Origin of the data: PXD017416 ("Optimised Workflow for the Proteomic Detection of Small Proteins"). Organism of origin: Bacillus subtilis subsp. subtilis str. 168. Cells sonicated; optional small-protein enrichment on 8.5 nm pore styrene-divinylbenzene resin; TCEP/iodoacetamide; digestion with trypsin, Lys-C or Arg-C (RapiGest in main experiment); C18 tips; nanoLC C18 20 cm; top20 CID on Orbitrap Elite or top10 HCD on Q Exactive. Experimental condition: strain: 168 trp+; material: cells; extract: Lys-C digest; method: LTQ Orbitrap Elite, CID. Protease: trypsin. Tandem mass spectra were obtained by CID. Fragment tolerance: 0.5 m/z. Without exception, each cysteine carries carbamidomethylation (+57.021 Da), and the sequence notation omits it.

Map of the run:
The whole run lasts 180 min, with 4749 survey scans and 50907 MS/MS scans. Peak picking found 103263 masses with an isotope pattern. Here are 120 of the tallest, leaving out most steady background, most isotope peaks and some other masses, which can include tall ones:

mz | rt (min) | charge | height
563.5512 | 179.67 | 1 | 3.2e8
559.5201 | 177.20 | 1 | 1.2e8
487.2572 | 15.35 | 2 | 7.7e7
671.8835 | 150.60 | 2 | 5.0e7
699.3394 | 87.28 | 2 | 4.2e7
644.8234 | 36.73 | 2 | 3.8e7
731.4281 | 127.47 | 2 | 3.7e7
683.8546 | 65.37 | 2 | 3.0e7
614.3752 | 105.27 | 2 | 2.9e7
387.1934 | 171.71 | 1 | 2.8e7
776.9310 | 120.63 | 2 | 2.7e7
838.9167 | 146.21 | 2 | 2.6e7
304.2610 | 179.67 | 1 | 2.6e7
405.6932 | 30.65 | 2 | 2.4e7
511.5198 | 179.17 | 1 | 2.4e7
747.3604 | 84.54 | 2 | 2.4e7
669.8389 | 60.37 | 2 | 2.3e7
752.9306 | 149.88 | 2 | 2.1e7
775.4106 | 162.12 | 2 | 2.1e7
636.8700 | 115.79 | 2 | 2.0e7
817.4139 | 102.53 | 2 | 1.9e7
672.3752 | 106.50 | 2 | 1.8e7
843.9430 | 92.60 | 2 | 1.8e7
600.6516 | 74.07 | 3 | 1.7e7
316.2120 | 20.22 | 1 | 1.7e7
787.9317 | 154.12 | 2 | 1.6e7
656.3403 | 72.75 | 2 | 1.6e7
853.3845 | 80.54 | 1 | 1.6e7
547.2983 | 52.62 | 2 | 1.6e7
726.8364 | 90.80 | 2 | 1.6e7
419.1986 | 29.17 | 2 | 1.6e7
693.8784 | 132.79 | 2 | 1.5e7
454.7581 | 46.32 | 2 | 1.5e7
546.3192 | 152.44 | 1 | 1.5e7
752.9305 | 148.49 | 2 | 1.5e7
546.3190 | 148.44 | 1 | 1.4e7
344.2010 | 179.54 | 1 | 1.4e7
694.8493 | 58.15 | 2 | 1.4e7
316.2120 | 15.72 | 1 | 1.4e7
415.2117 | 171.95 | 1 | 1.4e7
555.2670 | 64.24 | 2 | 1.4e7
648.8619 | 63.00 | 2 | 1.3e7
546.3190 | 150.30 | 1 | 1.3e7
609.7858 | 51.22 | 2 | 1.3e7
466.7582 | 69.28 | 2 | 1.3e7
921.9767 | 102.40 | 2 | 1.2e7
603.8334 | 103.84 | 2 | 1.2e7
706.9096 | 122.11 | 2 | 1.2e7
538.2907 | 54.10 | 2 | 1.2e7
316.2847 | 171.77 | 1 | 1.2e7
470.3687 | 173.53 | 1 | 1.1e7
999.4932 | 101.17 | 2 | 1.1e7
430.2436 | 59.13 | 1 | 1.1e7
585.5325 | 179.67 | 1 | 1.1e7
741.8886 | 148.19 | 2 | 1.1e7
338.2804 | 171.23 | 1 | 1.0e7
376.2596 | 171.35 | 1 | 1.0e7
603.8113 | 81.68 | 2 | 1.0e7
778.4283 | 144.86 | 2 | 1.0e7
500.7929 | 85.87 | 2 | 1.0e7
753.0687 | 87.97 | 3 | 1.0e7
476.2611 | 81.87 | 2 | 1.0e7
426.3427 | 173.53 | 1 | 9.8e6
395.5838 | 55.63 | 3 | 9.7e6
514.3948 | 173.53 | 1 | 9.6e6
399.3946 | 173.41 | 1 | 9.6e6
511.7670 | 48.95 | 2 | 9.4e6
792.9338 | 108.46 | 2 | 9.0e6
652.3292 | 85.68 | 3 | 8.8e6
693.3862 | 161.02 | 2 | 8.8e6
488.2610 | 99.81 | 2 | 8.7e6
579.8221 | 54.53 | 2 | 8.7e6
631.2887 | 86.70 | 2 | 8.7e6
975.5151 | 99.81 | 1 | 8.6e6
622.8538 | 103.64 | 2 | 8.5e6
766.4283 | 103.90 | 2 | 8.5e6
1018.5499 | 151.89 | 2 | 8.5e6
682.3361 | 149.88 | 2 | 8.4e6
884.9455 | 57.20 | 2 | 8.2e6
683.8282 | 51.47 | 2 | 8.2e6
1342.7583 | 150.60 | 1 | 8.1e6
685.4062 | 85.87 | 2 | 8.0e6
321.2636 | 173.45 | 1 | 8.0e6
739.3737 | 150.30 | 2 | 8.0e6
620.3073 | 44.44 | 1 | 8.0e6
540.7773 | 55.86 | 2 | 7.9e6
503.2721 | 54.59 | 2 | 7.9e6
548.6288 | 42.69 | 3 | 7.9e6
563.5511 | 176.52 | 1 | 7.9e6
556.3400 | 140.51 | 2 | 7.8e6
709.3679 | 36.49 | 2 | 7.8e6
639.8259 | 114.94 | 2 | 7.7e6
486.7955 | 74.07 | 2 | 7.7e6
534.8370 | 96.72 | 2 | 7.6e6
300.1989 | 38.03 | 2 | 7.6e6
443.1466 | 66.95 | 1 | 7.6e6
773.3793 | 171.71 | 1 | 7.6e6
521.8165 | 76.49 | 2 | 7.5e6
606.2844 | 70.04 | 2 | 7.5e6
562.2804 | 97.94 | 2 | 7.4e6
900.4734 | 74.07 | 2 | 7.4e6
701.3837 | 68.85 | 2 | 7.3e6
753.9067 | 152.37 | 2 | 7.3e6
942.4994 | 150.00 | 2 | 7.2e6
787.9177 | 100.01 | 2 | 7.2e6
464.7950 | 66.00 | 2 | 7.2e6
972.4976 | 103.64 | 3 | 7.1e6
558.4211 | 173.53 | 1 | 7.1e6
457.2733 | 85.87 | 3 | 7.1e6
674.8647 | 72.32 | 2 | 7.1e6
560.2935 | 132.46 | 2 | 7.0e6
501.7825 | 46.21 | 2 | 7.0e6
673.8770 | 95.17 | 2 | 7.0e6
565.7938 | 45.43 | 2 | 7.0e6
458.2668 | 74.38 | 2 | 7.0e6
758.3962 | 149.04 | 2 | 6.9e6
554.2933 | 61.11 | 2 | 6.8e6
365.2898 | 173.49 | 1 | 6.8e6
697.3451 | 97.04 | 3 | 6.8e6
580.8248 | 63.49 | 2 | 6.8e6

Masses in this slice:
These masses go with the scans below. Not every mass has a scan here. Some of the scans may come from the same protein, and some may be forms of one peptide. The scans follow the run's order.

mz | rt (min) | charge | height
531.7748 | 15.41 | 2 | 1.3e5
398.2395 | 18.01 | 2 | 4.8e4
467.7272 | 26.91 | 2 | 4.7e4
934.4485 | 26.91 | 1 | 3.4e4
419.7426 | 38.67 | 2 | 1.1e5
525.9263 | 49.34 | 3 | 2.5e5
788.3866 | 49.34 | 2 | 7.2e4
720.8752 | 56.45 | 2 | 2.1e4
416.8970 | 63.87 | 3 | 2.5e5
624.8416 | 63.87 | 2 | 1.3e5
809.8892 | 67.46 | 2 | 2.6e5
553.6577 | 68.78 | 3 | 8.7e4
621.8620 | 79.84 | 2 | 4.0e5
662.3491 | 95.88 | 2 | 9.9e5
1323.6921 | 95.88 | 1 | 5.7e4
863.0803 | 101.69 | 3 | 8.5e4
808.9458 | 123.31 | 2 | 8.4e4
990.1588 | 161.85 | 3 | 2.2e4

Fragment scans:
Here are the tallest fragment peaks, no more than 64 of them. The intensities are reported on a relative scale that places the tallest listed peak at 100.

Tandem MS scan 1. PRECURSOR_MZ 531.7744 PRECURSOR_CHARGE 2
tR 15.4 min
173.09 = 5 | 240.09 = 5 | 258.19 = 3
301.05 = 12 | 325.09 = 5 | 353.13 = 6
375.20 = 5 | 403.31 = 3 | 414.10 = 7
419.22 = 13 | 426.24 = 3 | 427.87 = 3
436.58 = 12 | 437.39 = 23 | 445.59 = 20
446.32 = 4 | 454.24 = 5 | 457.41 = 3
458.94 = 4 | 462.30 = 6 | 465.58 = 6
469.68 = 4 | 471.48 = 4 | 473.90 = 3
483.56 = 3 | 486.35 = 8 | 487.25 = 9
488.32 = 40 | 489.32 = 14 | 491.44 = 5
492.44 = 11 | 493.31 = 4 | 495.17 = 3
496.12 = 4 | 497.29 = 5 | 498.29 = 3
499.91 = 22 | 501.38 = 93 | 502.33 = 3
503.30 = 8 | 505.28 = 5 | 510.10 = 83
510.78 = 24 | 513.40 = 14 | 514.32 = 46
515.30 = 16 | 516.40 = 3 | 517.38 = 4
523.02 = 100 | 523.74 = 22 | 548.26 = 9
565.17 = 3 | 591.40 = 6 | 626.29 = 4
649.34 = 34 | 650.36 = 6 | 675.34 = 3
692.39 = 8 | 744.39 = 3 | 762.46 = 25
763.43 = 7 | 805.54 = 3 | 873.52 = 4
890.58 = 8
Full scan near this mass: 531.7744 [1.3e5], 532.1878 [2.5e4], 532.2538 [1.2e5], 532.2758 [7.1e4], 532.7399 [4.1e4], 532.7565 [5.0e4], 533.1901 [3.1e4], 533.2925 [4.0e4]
Labelled peaks:
- 419.22: y4
- 548.26: y5
- 649.34: y6
- 762.46: y7
- 890.58: y8
- 445.59: y8²⁺
- 173.09: b1
- 301.05: b2
- 414.10: b3
- 258.19: y2-NH3
- 744.39: y7-H2O
- 873.52: y8-NH3
- 497.29: b4-H2O
- 626.29: b5-H2O
- 487.25: a4
- 523.02: precursor-H2O²⁺
- 523.74: precursor-NH3²⁺
- 650.36: y6 13C
- 763.43: y7 13C
Top candidate: [Carbamyl]-EQLTESGKK
ID confidence: 90%

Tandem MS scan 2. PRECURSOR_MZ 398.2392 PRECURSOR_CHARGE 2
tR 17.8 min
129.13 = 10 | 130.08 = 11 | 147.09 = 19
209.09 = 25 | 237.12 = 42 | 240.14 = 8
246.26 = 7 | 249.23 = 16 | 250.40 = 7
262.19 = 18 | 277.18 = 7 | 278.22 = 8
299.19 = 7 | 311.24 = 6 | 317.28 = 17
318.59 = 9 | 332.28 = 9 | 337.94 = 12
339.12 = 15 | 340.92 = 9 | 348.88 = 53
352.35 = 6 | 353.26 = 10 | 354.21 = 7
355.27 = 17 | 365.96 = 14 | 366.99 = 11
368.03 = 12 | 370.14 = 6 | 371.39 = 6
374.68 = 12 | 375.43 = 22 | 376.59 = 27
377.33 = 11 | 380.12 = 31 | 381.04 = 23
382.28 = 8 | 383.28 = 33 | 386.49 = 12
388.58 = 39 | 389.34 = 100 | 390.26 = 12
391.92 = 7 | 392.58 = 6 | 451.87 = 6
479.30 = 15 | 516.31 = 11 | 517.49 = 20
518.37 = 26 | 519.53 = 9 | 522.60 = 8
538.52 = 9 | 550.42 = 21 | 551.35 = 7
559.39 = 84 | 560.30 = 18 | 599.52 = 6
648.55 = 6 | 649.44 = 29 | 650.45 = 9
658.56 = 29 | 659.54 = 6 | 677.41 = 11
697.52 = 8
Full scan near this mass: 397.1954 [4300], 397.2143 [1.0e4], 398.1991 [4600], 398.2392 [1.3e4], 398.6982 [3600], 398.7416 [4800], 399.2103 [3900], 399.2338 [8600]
Labelled peaks:
- 147.09: y1
- 246.26: y2
- 317.28: y3
- 559.39: y5
- 658.56: y6
- 237.12: b2
- 479.30: b4
- 550.42: b5
- 649.44: b6
- 129.13: y1-H2O
- 299.19: y3-H2O
- 332.28: b3-H2O
- 209.09: a2
- 389.34: precursor-H2O²⁺
- 551.35: b5 13C
- 560.30: y5 13C
- 650.45: b6 13C
- 659.54: y6 13C
Top candidate: HVLEAVK
ID confidence: 98%

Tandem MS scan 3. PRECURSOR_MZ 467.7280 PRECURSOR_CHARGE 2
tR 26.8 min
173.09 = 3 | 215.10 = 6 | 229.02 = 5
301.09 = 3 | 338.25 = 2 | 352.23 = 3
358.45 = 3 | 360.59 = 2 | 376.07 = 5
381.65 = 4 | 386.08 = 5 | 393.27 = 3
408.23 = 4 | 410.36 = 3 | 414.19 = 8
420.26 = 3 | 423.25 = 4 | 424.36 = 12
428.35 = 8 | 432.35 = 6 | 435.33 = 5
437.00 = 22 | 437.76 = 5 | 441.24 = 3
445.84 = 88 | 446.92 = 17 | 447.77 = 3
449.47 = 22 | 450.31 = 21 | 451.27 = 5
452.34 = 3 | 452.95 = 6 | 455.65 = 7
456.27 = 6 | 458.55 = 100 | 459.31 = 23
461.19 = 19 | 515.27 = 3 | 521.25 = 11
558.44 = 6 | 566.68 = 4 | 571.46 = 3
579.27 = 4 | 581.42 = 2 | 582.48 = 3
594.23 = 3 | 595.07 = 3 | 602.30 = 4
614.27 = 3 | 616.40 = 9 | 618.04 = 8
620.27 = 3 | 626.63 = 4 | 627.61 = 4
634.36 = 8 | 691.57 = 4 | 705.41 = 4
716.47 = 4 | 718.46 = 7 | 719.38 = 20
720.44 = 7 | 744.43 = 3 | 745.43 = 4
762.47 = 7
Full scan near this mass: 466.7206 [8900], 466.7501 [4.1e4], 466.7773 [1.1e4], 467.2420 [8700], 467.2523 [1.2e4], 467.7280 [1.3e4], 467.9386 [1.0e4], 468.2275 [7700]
Against scan 1, the neutral mass is about 128.09 Da lighter. Shared peaks include that scan's b1, b2 and b3. Moved by the same mass: that scan's y5 to 420.26 (y4 here), y6 to 521.25 (y5 here), y7 to 634.36 (y6 here), y8 to 762.47 (y7 here).
Labelled peaks:
- 420.26: y4
- 521.25: y5
- 634.36: y6
- 762.47: y7
- 173.09: b1
- 301.09: b2
- 414.19: b3
- 515.27: b4
- 744.43: y7-H2O
- 616.40: y6-H2O or a5
- 458.55: precursor-H2O²⁺
Top candidate: [Carbamyl]-EQLTESGK
ID confidence: 90%

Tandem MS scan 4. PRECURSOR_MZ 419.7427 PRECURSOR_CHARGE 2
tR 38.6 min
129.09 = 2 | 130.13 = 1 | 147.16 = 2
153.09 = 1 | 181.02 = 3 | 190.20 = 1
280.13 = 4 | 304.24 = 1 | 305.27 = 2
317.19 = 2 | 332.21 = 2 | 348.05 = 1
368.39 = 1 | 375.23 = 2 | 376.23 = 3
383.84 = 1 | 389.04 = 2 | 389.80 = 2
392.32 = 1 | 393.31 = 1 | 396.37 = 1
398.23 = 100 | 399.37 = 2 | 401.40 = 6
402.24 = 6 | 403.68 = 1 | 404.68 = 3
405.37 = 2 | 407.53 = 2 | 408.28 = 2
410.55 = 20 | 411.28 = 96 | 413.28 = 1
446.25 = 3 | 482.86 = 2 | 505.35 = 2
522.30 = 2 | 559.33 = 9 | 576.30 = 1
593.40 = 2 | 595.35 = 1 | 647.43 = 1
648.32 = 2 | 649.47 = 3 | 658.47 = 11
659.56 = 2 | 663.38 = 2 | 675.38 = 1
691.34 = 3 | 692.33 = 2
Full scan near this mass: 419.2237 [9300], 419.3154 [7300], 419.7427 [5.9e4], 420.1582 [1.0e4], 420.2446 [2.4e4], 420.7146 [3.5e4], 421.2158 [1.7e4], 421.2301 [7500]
Relative to scan 2, this peptide measures about 43.01 Da heavier. Shared peaks include that scan's y3, y5 and y6. Moved by the same mass: that scan's b2 to 280.13, b5 to 593.40, b6 to 692.33.
Labelled peaks:
- 317.19: y3
- 446.25: y4
- 559.33: y5
- 658.47: y6
- 181.02: b1
- 280.13: b2
- 593.40: b5
- 692.33: b6
- 375.23: b3-H2O
- 376.23: b3-NH3
- 410.55: precursor-H2O²⁺
- 659.56: y6 13C
Top candidate: [Carbamyl]-HVLEAVK
ID confidence: 90%

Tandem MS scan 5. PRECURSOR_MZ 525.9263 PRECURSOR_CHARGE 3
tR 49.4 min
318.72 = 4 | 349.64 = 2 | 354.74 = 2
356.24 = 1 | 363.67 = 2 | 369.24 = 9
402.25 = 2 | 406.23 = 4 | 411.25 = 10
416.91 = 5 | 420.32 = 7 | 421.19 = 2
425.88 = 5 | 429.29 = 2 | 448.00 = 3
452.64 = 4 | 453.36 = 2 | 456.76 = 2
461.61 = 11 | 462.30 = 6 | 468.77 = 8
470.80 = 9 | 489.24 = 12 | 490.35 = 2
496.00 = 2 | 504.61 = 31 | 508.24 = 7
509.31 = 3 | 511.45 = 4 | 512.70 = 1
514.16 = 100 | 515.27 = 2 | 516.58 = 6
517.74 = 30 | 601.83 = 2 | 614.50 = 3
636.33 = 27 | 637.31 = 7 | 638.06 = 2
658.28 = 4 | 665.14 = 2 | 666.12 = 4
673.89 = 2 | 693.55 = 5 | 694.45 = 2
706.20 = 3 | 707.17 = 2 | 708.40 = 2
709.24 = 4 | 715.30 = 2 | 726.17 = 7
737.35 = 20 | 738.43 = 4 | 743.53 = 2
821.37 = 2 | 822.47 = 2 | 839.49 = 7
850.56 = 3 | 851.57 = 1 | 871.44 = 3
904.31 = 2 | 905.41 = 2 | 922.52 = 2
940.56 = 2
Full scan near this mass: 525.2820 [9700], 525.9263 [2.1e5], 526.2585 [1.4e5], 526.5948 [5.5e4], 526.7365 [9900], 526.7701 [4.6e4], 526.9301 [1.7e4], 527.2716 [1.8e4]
Labelled peaks:
- 489.24: y4
- 636.33: y5
- 737.35: y6
- 369.24: y6²⁺
- 850.56: y7
- 425.88: y7²⁺
- 363.67: b6²⁺
- 839.49: b7
- 420.32: b7²⁺
- 940.56: b8
- 470.80: b8²⁺
- 601.83: b10²⁺
- 411.25: b7-H2O²⁺
- 461.61: b8-H2O²⁺
- 637.31: y5 13C
- 738.43: y6 13C
- 851.57: y7 13C
Top candidate: QTHETELTFDQVK
ID confidence: 99%

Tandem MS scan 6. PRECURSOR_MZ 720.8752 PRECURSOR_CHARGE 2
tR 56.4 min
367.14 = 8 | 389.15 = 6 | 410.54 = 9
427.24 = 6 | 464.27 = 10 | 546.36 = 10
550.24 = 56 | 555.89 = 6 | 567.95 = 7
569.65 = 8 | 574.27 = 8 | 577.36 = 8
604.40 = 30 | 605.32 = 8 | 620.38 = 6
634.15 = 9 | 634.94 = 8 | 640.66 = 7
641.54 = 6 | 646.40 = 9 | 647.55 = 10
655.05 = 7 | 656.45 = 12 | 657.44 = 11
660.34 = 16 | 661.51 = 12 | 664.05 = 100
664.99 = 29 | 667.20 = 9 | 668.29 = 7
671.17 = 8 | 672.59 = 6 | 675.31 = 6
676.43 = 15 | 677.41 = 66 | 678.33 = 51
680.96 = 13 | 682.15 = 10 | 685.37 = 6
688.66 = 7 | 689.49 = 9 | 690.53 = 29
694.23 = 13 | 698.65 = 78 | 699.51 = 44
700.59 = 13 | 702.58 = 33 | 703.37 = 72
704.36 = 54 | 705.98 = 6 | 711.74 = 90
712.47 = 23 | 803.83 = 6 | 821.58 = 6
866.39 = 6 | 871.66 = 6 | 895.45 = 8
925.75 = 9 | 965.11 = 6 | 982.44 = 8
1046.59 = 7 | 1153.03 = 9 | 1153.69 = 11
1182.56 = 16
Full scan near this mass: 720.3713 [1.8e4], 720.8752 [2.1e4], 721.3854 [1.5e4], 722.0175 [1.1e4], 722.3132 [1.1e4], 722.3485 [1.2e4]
Labelled peaks: no ion series assigned
Top candidate: none found

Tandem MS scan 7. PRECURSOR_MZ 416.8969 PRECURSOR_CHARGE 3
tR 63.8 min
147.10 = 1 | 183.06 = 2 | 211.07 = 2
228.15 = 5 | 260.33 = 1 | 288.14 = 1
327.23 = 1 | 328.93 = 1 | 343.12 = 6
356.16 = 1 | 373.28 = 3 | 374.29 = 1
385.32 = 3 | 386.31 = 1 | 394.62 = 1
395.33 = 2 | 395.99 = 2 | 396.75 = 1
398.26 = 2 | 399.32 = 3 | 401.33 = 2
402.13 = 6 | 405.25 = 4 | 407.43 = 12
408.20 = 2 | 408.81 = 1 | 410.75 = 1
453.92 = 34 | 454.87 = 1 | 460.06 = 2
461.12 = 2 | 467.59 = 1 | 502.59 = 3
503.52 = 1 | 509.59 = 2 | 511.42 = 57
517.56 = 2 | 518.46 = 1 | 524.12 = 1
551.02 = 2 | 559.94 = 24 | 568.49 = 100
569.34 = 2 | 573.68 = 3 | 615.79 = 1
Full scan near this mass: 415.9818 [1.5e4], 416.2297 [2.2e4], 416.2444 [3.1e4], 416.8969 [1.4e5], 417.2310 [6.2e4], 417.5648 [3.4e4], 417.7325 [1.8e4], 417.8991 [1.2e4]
Labelled peaks:
- 453.92: y7²⁺
- 511.42: y8²⁺
- 568.49: y9²⁺
- 228.15: b2
- 343.12: b3
Top candidate: INDPVRMYLK
ID confidence: 99%

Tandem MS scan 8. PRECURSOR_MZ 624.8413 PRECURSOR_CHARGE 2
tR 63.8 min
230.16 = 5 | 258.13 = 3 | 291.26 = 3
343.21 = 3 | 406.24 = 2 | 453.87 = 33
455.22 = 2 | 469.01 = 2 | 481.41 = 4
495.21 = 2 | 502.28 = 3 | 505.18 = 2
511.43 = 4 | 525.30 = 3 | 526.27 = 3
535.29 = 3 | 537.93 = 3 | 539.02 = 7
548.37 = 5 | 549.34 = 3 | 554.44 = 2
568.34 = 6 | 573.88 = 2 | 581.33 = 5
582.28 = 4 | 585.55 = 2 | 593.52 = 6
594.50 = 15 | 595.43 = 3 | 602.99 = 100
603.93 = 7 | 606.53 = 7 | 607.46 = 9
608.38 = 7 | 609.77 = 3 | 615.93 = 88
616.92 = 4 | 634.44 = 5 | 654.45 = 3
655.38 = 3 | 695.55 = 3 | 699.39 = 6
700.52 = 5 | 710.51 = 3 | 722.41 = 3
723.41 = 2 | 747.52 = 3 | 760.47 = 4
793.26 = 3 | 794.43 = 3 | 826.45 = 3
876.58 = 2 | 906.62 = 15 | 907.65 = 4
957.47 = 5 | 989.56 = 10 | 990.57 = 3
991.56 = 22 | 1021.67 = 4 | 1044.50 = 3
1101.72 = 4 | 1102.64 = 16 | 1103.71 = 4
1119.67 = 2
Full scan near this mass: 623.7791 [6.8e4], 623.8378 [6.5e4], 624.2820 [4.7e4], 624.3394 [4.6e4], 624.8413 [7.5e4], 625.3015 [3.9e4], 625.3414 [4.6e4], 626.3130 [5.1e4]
The same neutral mass as scan 7, at another charge and at about the same time. Recurring here: that scan's b3, y7²⁺ and y9²⁺.
Labelled peaks:
- 554.44: y4
- 710.51: y5
- 906.62: y7
- 453.87: y7²⁺
- 1021.67: y8
- 568.34: y9²⁺
- 343.21: b3
- 695.55: b6
- 826.45: b7
- 989.56: b8
- 1102.64: b9
- 615.93: precursor-H2O²⁺
- 907.65: y7 13C
- 990.57: b8 13C
- 1103.71: b9 13C
Top candidate: INDPVRMYLK
ID confidence: 99%

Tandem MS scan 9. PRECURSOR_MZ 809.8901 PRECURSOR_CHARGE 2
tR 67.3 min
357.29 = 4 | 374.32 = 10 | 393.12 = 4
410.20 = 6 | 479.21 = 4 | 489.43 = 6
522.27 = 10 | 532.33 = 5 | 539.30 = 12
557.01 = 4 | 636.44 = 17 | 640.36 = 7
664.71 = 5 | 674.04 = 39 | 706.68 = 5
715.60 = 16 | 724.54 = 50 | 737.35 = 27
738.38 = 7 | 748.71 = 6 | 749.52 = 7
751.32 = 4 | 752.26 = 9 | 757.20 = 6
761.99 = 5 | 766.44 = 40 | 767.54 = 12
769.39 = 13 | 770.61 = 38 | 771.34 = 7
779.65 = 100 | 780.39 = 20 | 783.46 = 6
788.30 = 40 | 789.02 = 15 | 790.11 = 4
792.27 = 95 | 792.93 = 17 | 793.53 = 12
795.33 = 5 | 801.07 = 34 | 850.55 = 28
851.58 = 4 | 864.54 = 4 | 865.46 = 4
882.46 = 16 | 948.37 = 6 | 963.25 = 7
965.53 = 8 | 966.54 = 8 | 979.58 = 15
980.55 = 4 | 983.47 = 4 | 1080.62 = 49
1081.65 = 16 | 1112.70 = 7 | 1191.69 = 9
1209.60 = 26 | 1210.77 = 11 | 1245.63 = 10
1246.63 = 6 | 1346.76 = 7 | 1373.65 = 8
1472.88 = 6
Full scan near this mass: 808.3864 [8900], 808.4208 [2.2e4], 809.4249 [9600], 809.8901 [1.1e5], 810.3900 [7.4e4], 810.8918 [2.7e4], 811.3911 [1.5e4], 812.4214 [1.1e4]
Against scan 5, the neutral mass is about 43.01 Da heavier. Shared peaks include that scan's y4, y5, y6 and y7. Shifted by that mass: that scan's b7 to 882.46, b8 to 983.47.
Labelled peaks:
- 374.32: y3
- 489.43: y4
- 636.44: y5
- 737.35: y6
- 850.55: y7
- 979.58: y8
- 1080.62: y9
- 1209.60: y10
- 1346.76: y11
- 674.04: y11²⁺
- 724.54: y12²⁺
- 410.20: b3
- 539.30: b4
- 640.36: b5
- 769.39: b6
- 882.46: b7
- 983.47: b8
- 1245.63: b10
- 1373.65: b11
- 357.29: y3-NH3
- 1191.69: y10-H2O
- 715.60: y12-H2O²⁺
- 393.12: b3-NH3
- 522.27: b4-NH3
- 751.32: b6-H2O
- 752.26: b6-NH3
- 864.54: b7-H2O
- 865.46: b7-NH3
- 965.53: b8-H2O
- 966.54: b8-NH3
- 1112.70: b9-H2O
- 801.07: precursor-H2O²⁺
- 738.38: y6 13C
- 851.58: y7 13C
- 980.55: y8 13C
- 1081.65: y9 13C
- 1210.77: y10 13C
- 1246.63: b10 13C
Top candidate: [Carbamyl]-QTHETELTFDQVK
ID confidence: 70%

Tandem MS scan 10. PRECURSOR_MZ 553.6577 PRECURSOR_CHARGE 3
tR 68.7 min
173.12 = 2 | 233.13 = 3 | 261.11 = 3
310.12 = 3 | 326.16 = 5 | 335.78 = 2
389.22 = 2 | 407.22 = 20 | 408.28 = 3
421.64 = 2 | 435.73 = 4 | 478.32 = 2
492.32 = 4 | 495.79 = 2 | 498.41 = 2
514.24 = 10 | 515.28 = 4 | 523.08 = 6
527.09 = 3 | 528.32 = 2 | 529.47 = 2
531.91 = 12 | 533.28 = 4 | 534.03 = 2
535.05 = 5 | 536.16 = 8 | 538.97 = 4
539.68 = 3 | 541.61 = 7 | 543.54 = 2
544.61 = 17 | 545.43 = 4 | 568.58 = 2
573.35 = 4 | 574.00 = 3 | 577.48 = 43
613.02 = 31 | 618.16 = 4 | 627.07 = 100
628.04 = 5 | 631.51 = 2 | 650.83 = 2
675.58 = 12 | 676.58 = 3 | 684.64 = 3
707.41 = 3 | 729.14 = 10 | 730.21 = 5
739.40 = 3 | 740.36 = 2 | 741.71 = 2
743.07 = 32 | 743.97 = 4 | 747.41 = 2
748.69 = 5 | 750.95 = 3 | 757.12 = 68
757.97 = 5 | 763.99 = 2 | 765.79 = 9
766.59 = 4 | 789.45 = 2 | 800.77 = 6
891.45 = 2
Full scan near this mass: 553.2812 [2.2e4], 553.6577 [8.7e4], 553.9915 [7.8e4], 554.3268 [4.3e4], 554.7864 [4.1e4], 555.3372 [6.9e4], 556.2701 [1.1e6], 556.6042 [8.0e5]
Labelled peaks:
- 310.12: y2
- 407.22: y3
- 789.45: y7
- 573.35: y10²⁺
- 514.24: b4
- 577.48: b10²⁺
- 627.07: b11²⁺
- 675.58: b12²⁺
- 757.12: b13²⁺
- 743.07: y13-H2O²⁺
- 739.40: b6-H2O
- 408.28: y3 13C
- 515.28: b4 13C
Top candidate: REIDRSIIIGVPYK
ID confidence: 99%

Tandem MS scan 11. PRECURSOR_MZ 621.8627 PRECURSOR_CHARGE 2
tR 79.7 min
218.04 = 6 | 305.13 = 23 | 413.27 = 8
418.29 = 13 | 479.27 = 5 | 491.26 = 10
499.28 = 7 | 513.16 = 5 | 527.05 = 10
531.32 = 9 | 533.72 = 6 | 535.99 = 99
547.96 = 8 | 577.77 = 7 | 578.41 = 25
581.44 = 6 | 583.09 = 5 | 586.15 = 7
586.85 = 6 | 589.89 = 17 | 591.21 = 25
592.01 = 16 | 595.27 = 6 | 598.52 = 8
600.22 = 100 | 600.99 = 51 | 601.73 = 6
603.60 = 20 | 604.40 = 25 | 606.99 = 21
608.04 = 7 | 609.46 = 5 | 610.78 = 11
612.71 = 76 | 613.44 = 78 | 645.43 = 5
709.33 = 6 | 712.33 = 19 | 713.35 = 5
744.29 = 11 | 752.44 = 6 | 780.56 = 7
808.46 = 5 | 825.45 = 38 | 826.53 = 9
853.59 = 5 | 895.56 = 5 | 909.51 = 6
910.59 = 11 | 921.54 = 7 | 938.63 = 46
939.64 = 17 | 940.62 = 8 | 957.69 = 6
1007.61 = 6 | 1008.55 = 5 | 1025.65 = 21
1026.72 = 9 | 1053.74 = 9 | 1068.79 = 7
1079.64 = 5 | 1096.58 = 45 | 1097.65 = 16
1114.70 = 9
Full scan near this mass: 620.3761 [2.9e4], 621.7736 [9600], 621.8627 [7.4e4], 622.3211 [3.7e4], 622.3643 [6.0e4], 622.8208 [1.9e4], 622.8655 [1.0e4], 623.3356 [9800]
Labelled peaks:
- 218.04: y2
- 305.13: y3
- 418.29: y4
- 531.32: y5
- 645.43: y6
- 957.69: y9
- 479.27: y9²⁺
- 535.99: y10²⁺
- 499.28: b4
- 712.33: b6
- 825.45: b7
- 413.27: b7²⁺
- 938.63: b8
- 1025.65: b9
- 1096.58: b10
- 808.46: b7-NH3
- 921.54: b8-NH3
- 1007.61: b9-H2O
- 1079.64: b10-NH3
- 612.71: precursor-H2O²⁺
- 713.35: b6 13C
- 826.53: b7 13C
- 939.64: b8 13C
- 1026.72: b9 13C
- 1097.65: b10 13C
Top candidate: [Carbamyl]-EIGRVNLLSAK
ID confidence: 85%

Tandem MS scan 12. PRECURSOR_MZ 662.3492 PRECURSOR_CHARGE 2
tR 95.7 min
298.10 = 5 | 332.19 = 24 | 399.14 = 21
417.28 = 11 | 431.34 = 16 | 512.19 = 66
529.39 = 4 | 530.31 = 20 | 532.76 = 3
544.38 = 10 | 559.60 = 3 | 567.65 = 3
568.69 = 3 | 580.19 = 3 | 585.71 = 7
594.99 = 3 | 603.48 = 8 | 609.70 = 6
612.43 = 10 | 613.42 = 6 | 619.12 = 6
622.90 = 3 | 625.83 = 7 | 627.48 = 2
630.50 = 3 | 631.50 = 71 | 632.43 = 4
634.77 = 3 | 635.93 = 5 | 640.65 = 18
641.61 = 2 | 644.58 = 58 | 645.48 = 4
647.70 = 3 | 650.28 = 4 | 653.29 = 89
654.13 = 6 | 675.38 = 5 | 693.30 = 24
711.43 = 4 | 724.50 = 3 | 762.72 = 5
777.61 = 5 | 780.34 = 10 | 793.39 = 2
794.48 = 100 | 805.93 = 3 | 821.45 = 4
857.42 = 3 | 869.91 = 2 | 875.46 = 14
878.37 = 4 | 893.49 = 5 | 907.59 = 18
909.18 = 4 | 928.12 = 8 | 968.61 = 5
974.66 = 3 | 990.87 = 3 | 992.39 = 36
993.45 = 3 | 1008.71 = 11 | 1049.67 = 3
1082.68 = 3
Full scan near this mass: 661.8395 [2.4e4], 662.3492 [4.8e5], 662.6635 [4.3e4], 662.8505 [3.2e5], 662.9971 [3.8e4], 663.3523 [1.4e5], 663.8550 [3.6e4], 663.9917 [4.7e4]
Labelled peaks:
- 332.19: y3
- 431.34: y4
- 544.38: y5
- 631.50: y6
- 794.48: y7
- 907.59: y8
- 1008.71: y9
- 612.43: y11²⁺
- 417.28: b4
- 530.31: b5
- 693.30: b6
- 780.34: b7
- 893.49: b8
- 992.39: b9
- 1049.67: b10
- 603.48: y11-H2O²⁺
- 298.10: b3-H2O
- 399.14: b4-H2O
- 512.19: b5-H2O
- 675.38: b6-H2O
- 875.46: b8-H2O
- 974.66: b9-H2O
- 653.29: precursor-H2O²⁺
- 632.43: y6 13C
- 993.45: b9 13C
Top candidate: [Carbamyl]-GSQTLYSIVGQK
ID confidence: 90%

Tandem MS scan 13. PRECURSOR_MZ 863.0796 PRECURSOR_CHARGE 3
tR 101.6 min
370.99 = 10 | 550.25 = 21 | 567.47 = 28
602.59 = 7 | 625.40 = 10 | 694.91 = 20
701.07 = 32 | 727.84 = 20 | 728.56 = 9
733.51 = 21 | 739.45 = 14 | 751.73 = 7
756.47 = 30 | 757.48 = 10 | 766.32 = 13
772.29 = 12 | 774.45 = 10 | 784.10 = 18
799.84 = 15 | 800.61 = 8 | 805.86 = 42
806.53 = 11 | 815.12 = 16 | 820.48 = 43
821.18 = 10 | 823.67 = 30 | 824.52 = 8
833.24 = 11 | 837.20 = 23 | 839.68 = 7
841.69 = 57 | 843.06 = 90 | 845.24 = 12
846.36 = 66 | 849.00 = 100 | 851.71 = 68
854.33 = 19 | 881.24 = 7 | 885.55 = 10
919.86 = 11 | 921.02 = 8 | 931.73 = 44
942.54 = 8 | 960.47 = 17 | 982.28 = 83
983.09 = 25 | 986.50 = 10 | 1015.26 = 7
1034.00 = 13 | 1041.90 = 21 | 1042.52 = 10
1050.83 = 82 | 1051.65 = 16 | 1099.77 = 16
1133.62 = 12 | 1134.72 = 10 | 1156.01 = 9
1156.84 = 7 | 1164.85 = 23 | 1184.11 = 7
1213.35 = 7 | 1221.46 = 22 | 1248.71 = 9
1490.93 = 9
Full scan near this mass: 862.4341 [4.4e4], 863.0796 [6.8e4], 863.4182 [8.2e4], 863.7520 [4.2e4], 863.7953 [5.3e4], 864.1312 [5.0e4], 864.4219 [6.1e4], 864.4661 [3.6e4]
Labelled peaks:
- 756.47: y6
- 885.55: y7
- 986.50: y8
- 1133.62: y9
- 567.47: y9²⁺
- 1248.71: y10
- 823.67: y14²⁺
- 881.24: y15²⁺
- 931.73: y16²⁺
- 982.28: y17²⁺
- 1050.83: y18²⁺
- 701.07: y18³⁺
- 772.29: y20³⁺
- 805.86: y21³⁺
- 625.40: b5
- 942.54: b8
- 851.71: b15²⁺
- 1164.85: b20²⁺
- 1221.46: b21²⁺
- 739.45: y6-NH3
- 843.06: b15-H2O²⁺
- 757.48: y6 13C
- 1134.72: y9 13C
Top candidate: [Carbamyl]-ETDVHTTDGNILDFTEPNRELK
ID confidence: 75%

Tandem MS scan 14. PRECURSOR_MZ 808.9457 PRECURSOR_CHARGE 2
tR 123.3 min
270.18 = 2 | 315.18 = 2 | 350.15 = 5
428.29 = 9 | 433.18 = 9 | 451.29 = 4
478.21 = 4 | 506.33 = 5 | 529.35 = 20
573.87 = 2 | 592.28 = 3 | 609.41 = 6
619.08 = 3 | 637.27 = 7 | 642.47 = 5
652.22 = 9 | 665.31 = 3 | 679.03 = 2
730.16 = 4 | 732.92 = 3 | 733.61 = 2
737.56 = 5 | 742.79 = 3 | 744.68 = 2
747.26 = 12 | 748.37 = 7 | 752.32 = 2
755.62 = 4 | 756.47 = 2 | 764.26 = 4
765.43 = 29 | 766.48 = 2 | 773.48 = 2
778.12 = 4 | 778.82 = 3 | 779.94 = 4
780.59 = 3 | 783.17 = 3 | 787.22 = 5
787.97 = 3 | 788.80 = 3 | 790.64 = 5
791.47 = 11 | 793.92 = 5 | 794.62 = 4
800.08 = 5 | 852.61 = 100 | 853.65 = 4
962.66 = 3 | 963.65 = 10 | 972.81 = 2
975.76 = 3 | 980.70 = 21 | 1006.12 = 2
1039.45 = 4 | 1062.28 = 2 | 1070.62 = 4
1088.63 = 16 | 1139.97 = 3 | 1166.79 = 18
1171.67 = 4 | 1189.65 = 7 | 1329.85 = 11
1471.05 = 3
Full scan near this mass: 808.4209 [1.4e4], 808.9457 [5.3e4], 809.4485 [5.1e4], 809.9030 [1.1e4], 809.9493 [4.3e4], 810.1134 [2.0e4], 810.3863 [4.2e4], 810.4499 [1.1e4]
Labelled peaks:
- 428.29: y4
- 529.35: y5
- 642.47: y6
- 755.62: y7
- 852.61: y8
- 980.70: y9
- 1166.79: y10
- 1329.85: y11
- 451.29: b3
- 637.27: b4
- 765.43: b5
- 1088.63: b8
- 1189.65: b9
- 737.56: y7-H2O
- 962.66: y9-H2O
- 963.65: y9-NH3
- 270.18: b2-H2O
- 433.18: b3-H2O
- 747.26: b5-H2O
- 1070.62: b8-H2O
- 1171.67: b9-H2O
- 609.41: a4
- 800.08: precursor-H2O²⁺
- 756.47: y7 13C
- 766.48: b5 13C
- 853.65: y8 13C
Top candidate: WTYWQPLITPALK
ID confidence: 99%

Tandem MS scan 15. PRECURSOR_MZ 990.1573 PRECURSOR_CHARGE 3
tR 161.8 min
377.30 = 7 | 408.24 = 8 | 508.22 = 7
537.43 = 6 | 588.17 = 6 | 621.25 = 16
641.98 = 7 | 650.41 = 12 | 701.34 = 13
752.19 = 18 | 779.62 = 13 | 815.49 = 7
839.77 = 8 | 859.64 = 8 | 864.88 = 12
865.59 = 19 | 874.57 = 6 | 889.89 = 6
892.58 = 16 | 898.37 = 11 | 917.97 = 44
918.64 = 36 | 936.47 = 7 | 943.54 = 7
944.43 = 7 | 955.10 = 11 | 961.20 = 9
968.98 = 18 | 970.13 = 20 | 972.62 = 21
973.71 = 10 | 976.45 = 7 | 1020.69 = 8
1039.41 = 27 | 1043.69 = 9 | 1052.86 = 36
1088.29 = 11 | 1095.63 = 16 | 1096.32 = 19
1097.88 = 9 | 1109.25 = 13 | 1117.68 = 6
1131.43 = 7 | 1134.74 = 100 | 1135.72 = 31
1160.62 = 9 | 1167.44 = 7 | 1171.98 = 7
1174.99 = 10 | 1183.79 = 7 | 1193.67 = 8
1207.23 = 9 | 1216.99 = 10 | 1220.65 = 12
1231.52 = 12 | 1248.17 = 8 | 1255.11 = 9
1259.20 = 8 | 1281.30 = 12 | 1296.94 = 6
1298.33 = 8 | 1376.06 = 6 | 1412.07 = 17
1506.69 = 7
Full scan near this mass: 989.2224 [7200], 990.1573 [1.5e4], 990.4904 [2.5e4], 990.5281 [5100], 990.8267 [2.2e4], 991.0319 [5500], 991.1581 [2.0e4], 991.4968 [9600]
Labelled peaks:
- 408.24: y3
- 537.43: y4
- 650.41: y5
- 779.62: y6
- 892.58: y7
- 1020.69: y8
- 1052.86: y17²⁺
- 1109.25: y18²⁺
- 1174.99: y19²⁺
- 1231.52: y20²⁺
- 1296.94: y21²⁺
- 864.88: y21³⁺
- 377.30: b3
- 508.22: b4
- 621.25: b5
- 752.19: b6
- 865.59: b7
- 1039.41: b17²⁺
- 1095.63: b18²⁺
- 1216.99: b20²⁺
- 1281.30: b21²⁺
- 1412.07: b23²⁺
- 874.57: y7-H2O
- 1043.69: y17-H2O²⁺
- 917.97: y15²⁺ or b15²⁺
- 1134.74: y9 or b9
Top candidate: [Carbamyl]-ADFMLMILRPTMEELNQIELEFNK
ID confidence: 85%

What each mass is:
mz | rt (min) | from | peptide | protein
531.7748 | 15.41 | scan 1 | [Carbamyl]-EQLTESGKK | sigA
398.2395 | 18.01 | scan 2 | HVLEAVK | yjcH
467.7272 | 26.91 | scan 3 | [Carbamyl]-EQLTESGK | sigA
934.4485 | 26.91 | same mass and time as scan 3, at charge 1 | [Carbamyl]-EQLTESGK | sigA
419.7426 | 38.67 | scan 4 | [Carbamyl]-HVLEAVK | yjcH
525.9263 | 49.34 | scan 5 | QTHETELTFDQVK | sigA
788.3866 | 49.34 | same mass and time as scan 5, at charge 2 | QTHETELTFDQVK | sigA
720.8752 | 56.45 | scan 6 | unlabelled | -
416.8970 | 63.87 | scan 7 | INDPVRMYLK | sigA
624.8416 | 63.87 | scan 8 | INDPVRMYLK | sigA
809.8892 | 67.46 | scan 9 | [Carbamyl]-QTHETELTFDQVK (uncertain) | sigA, if the peptide is right
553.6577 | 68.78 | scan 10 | REIDRSIIIGVPYK | yjcH
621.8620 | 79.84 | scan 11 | [Carbamyl]-EIGRVNLLSAK | sigA
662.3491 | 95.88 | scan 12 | [Carbamyl]-GSQTLYSIVGQK | chdC
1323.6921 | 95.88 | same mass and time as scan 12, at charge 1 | [Carbamyl]-GSQTLYSIVGQK | chdC
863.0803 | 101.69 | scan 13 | [Carbamyl]-ETDVHTTDGNILDFTEPNRELK (uncertain) | yjcH, if the peptide is right
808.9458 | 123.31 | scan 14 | WTYWQPLITPALK | yjcH
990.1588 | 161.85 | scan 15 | [Carbamyl]-ADFMLMILRPTMEELNQIELEFNK | chdC

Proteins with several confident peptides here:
- Scans 1, 3, 5, 7, 8 and 11: 5 peptides of RNA polymerase sigma factor SigA (sigA, P06224). These scans cover residues 5-26 and 98-118 of its 371 residues. Scan 9 may belong here too.
- Scans 2, 4, 10 and 14: 3 peptides of Uncharacterized protein YjcH (yjcH, O31630). These scans cover residues 66-79, 159-165 and 225-237 of its 240 residues. Scan 13 may belong here too.
- Scans 12 and 15: 2 peptides of Coproheme decarboxylase (chdC, P39645). These scans cover residues 62-97 of its 254 residues.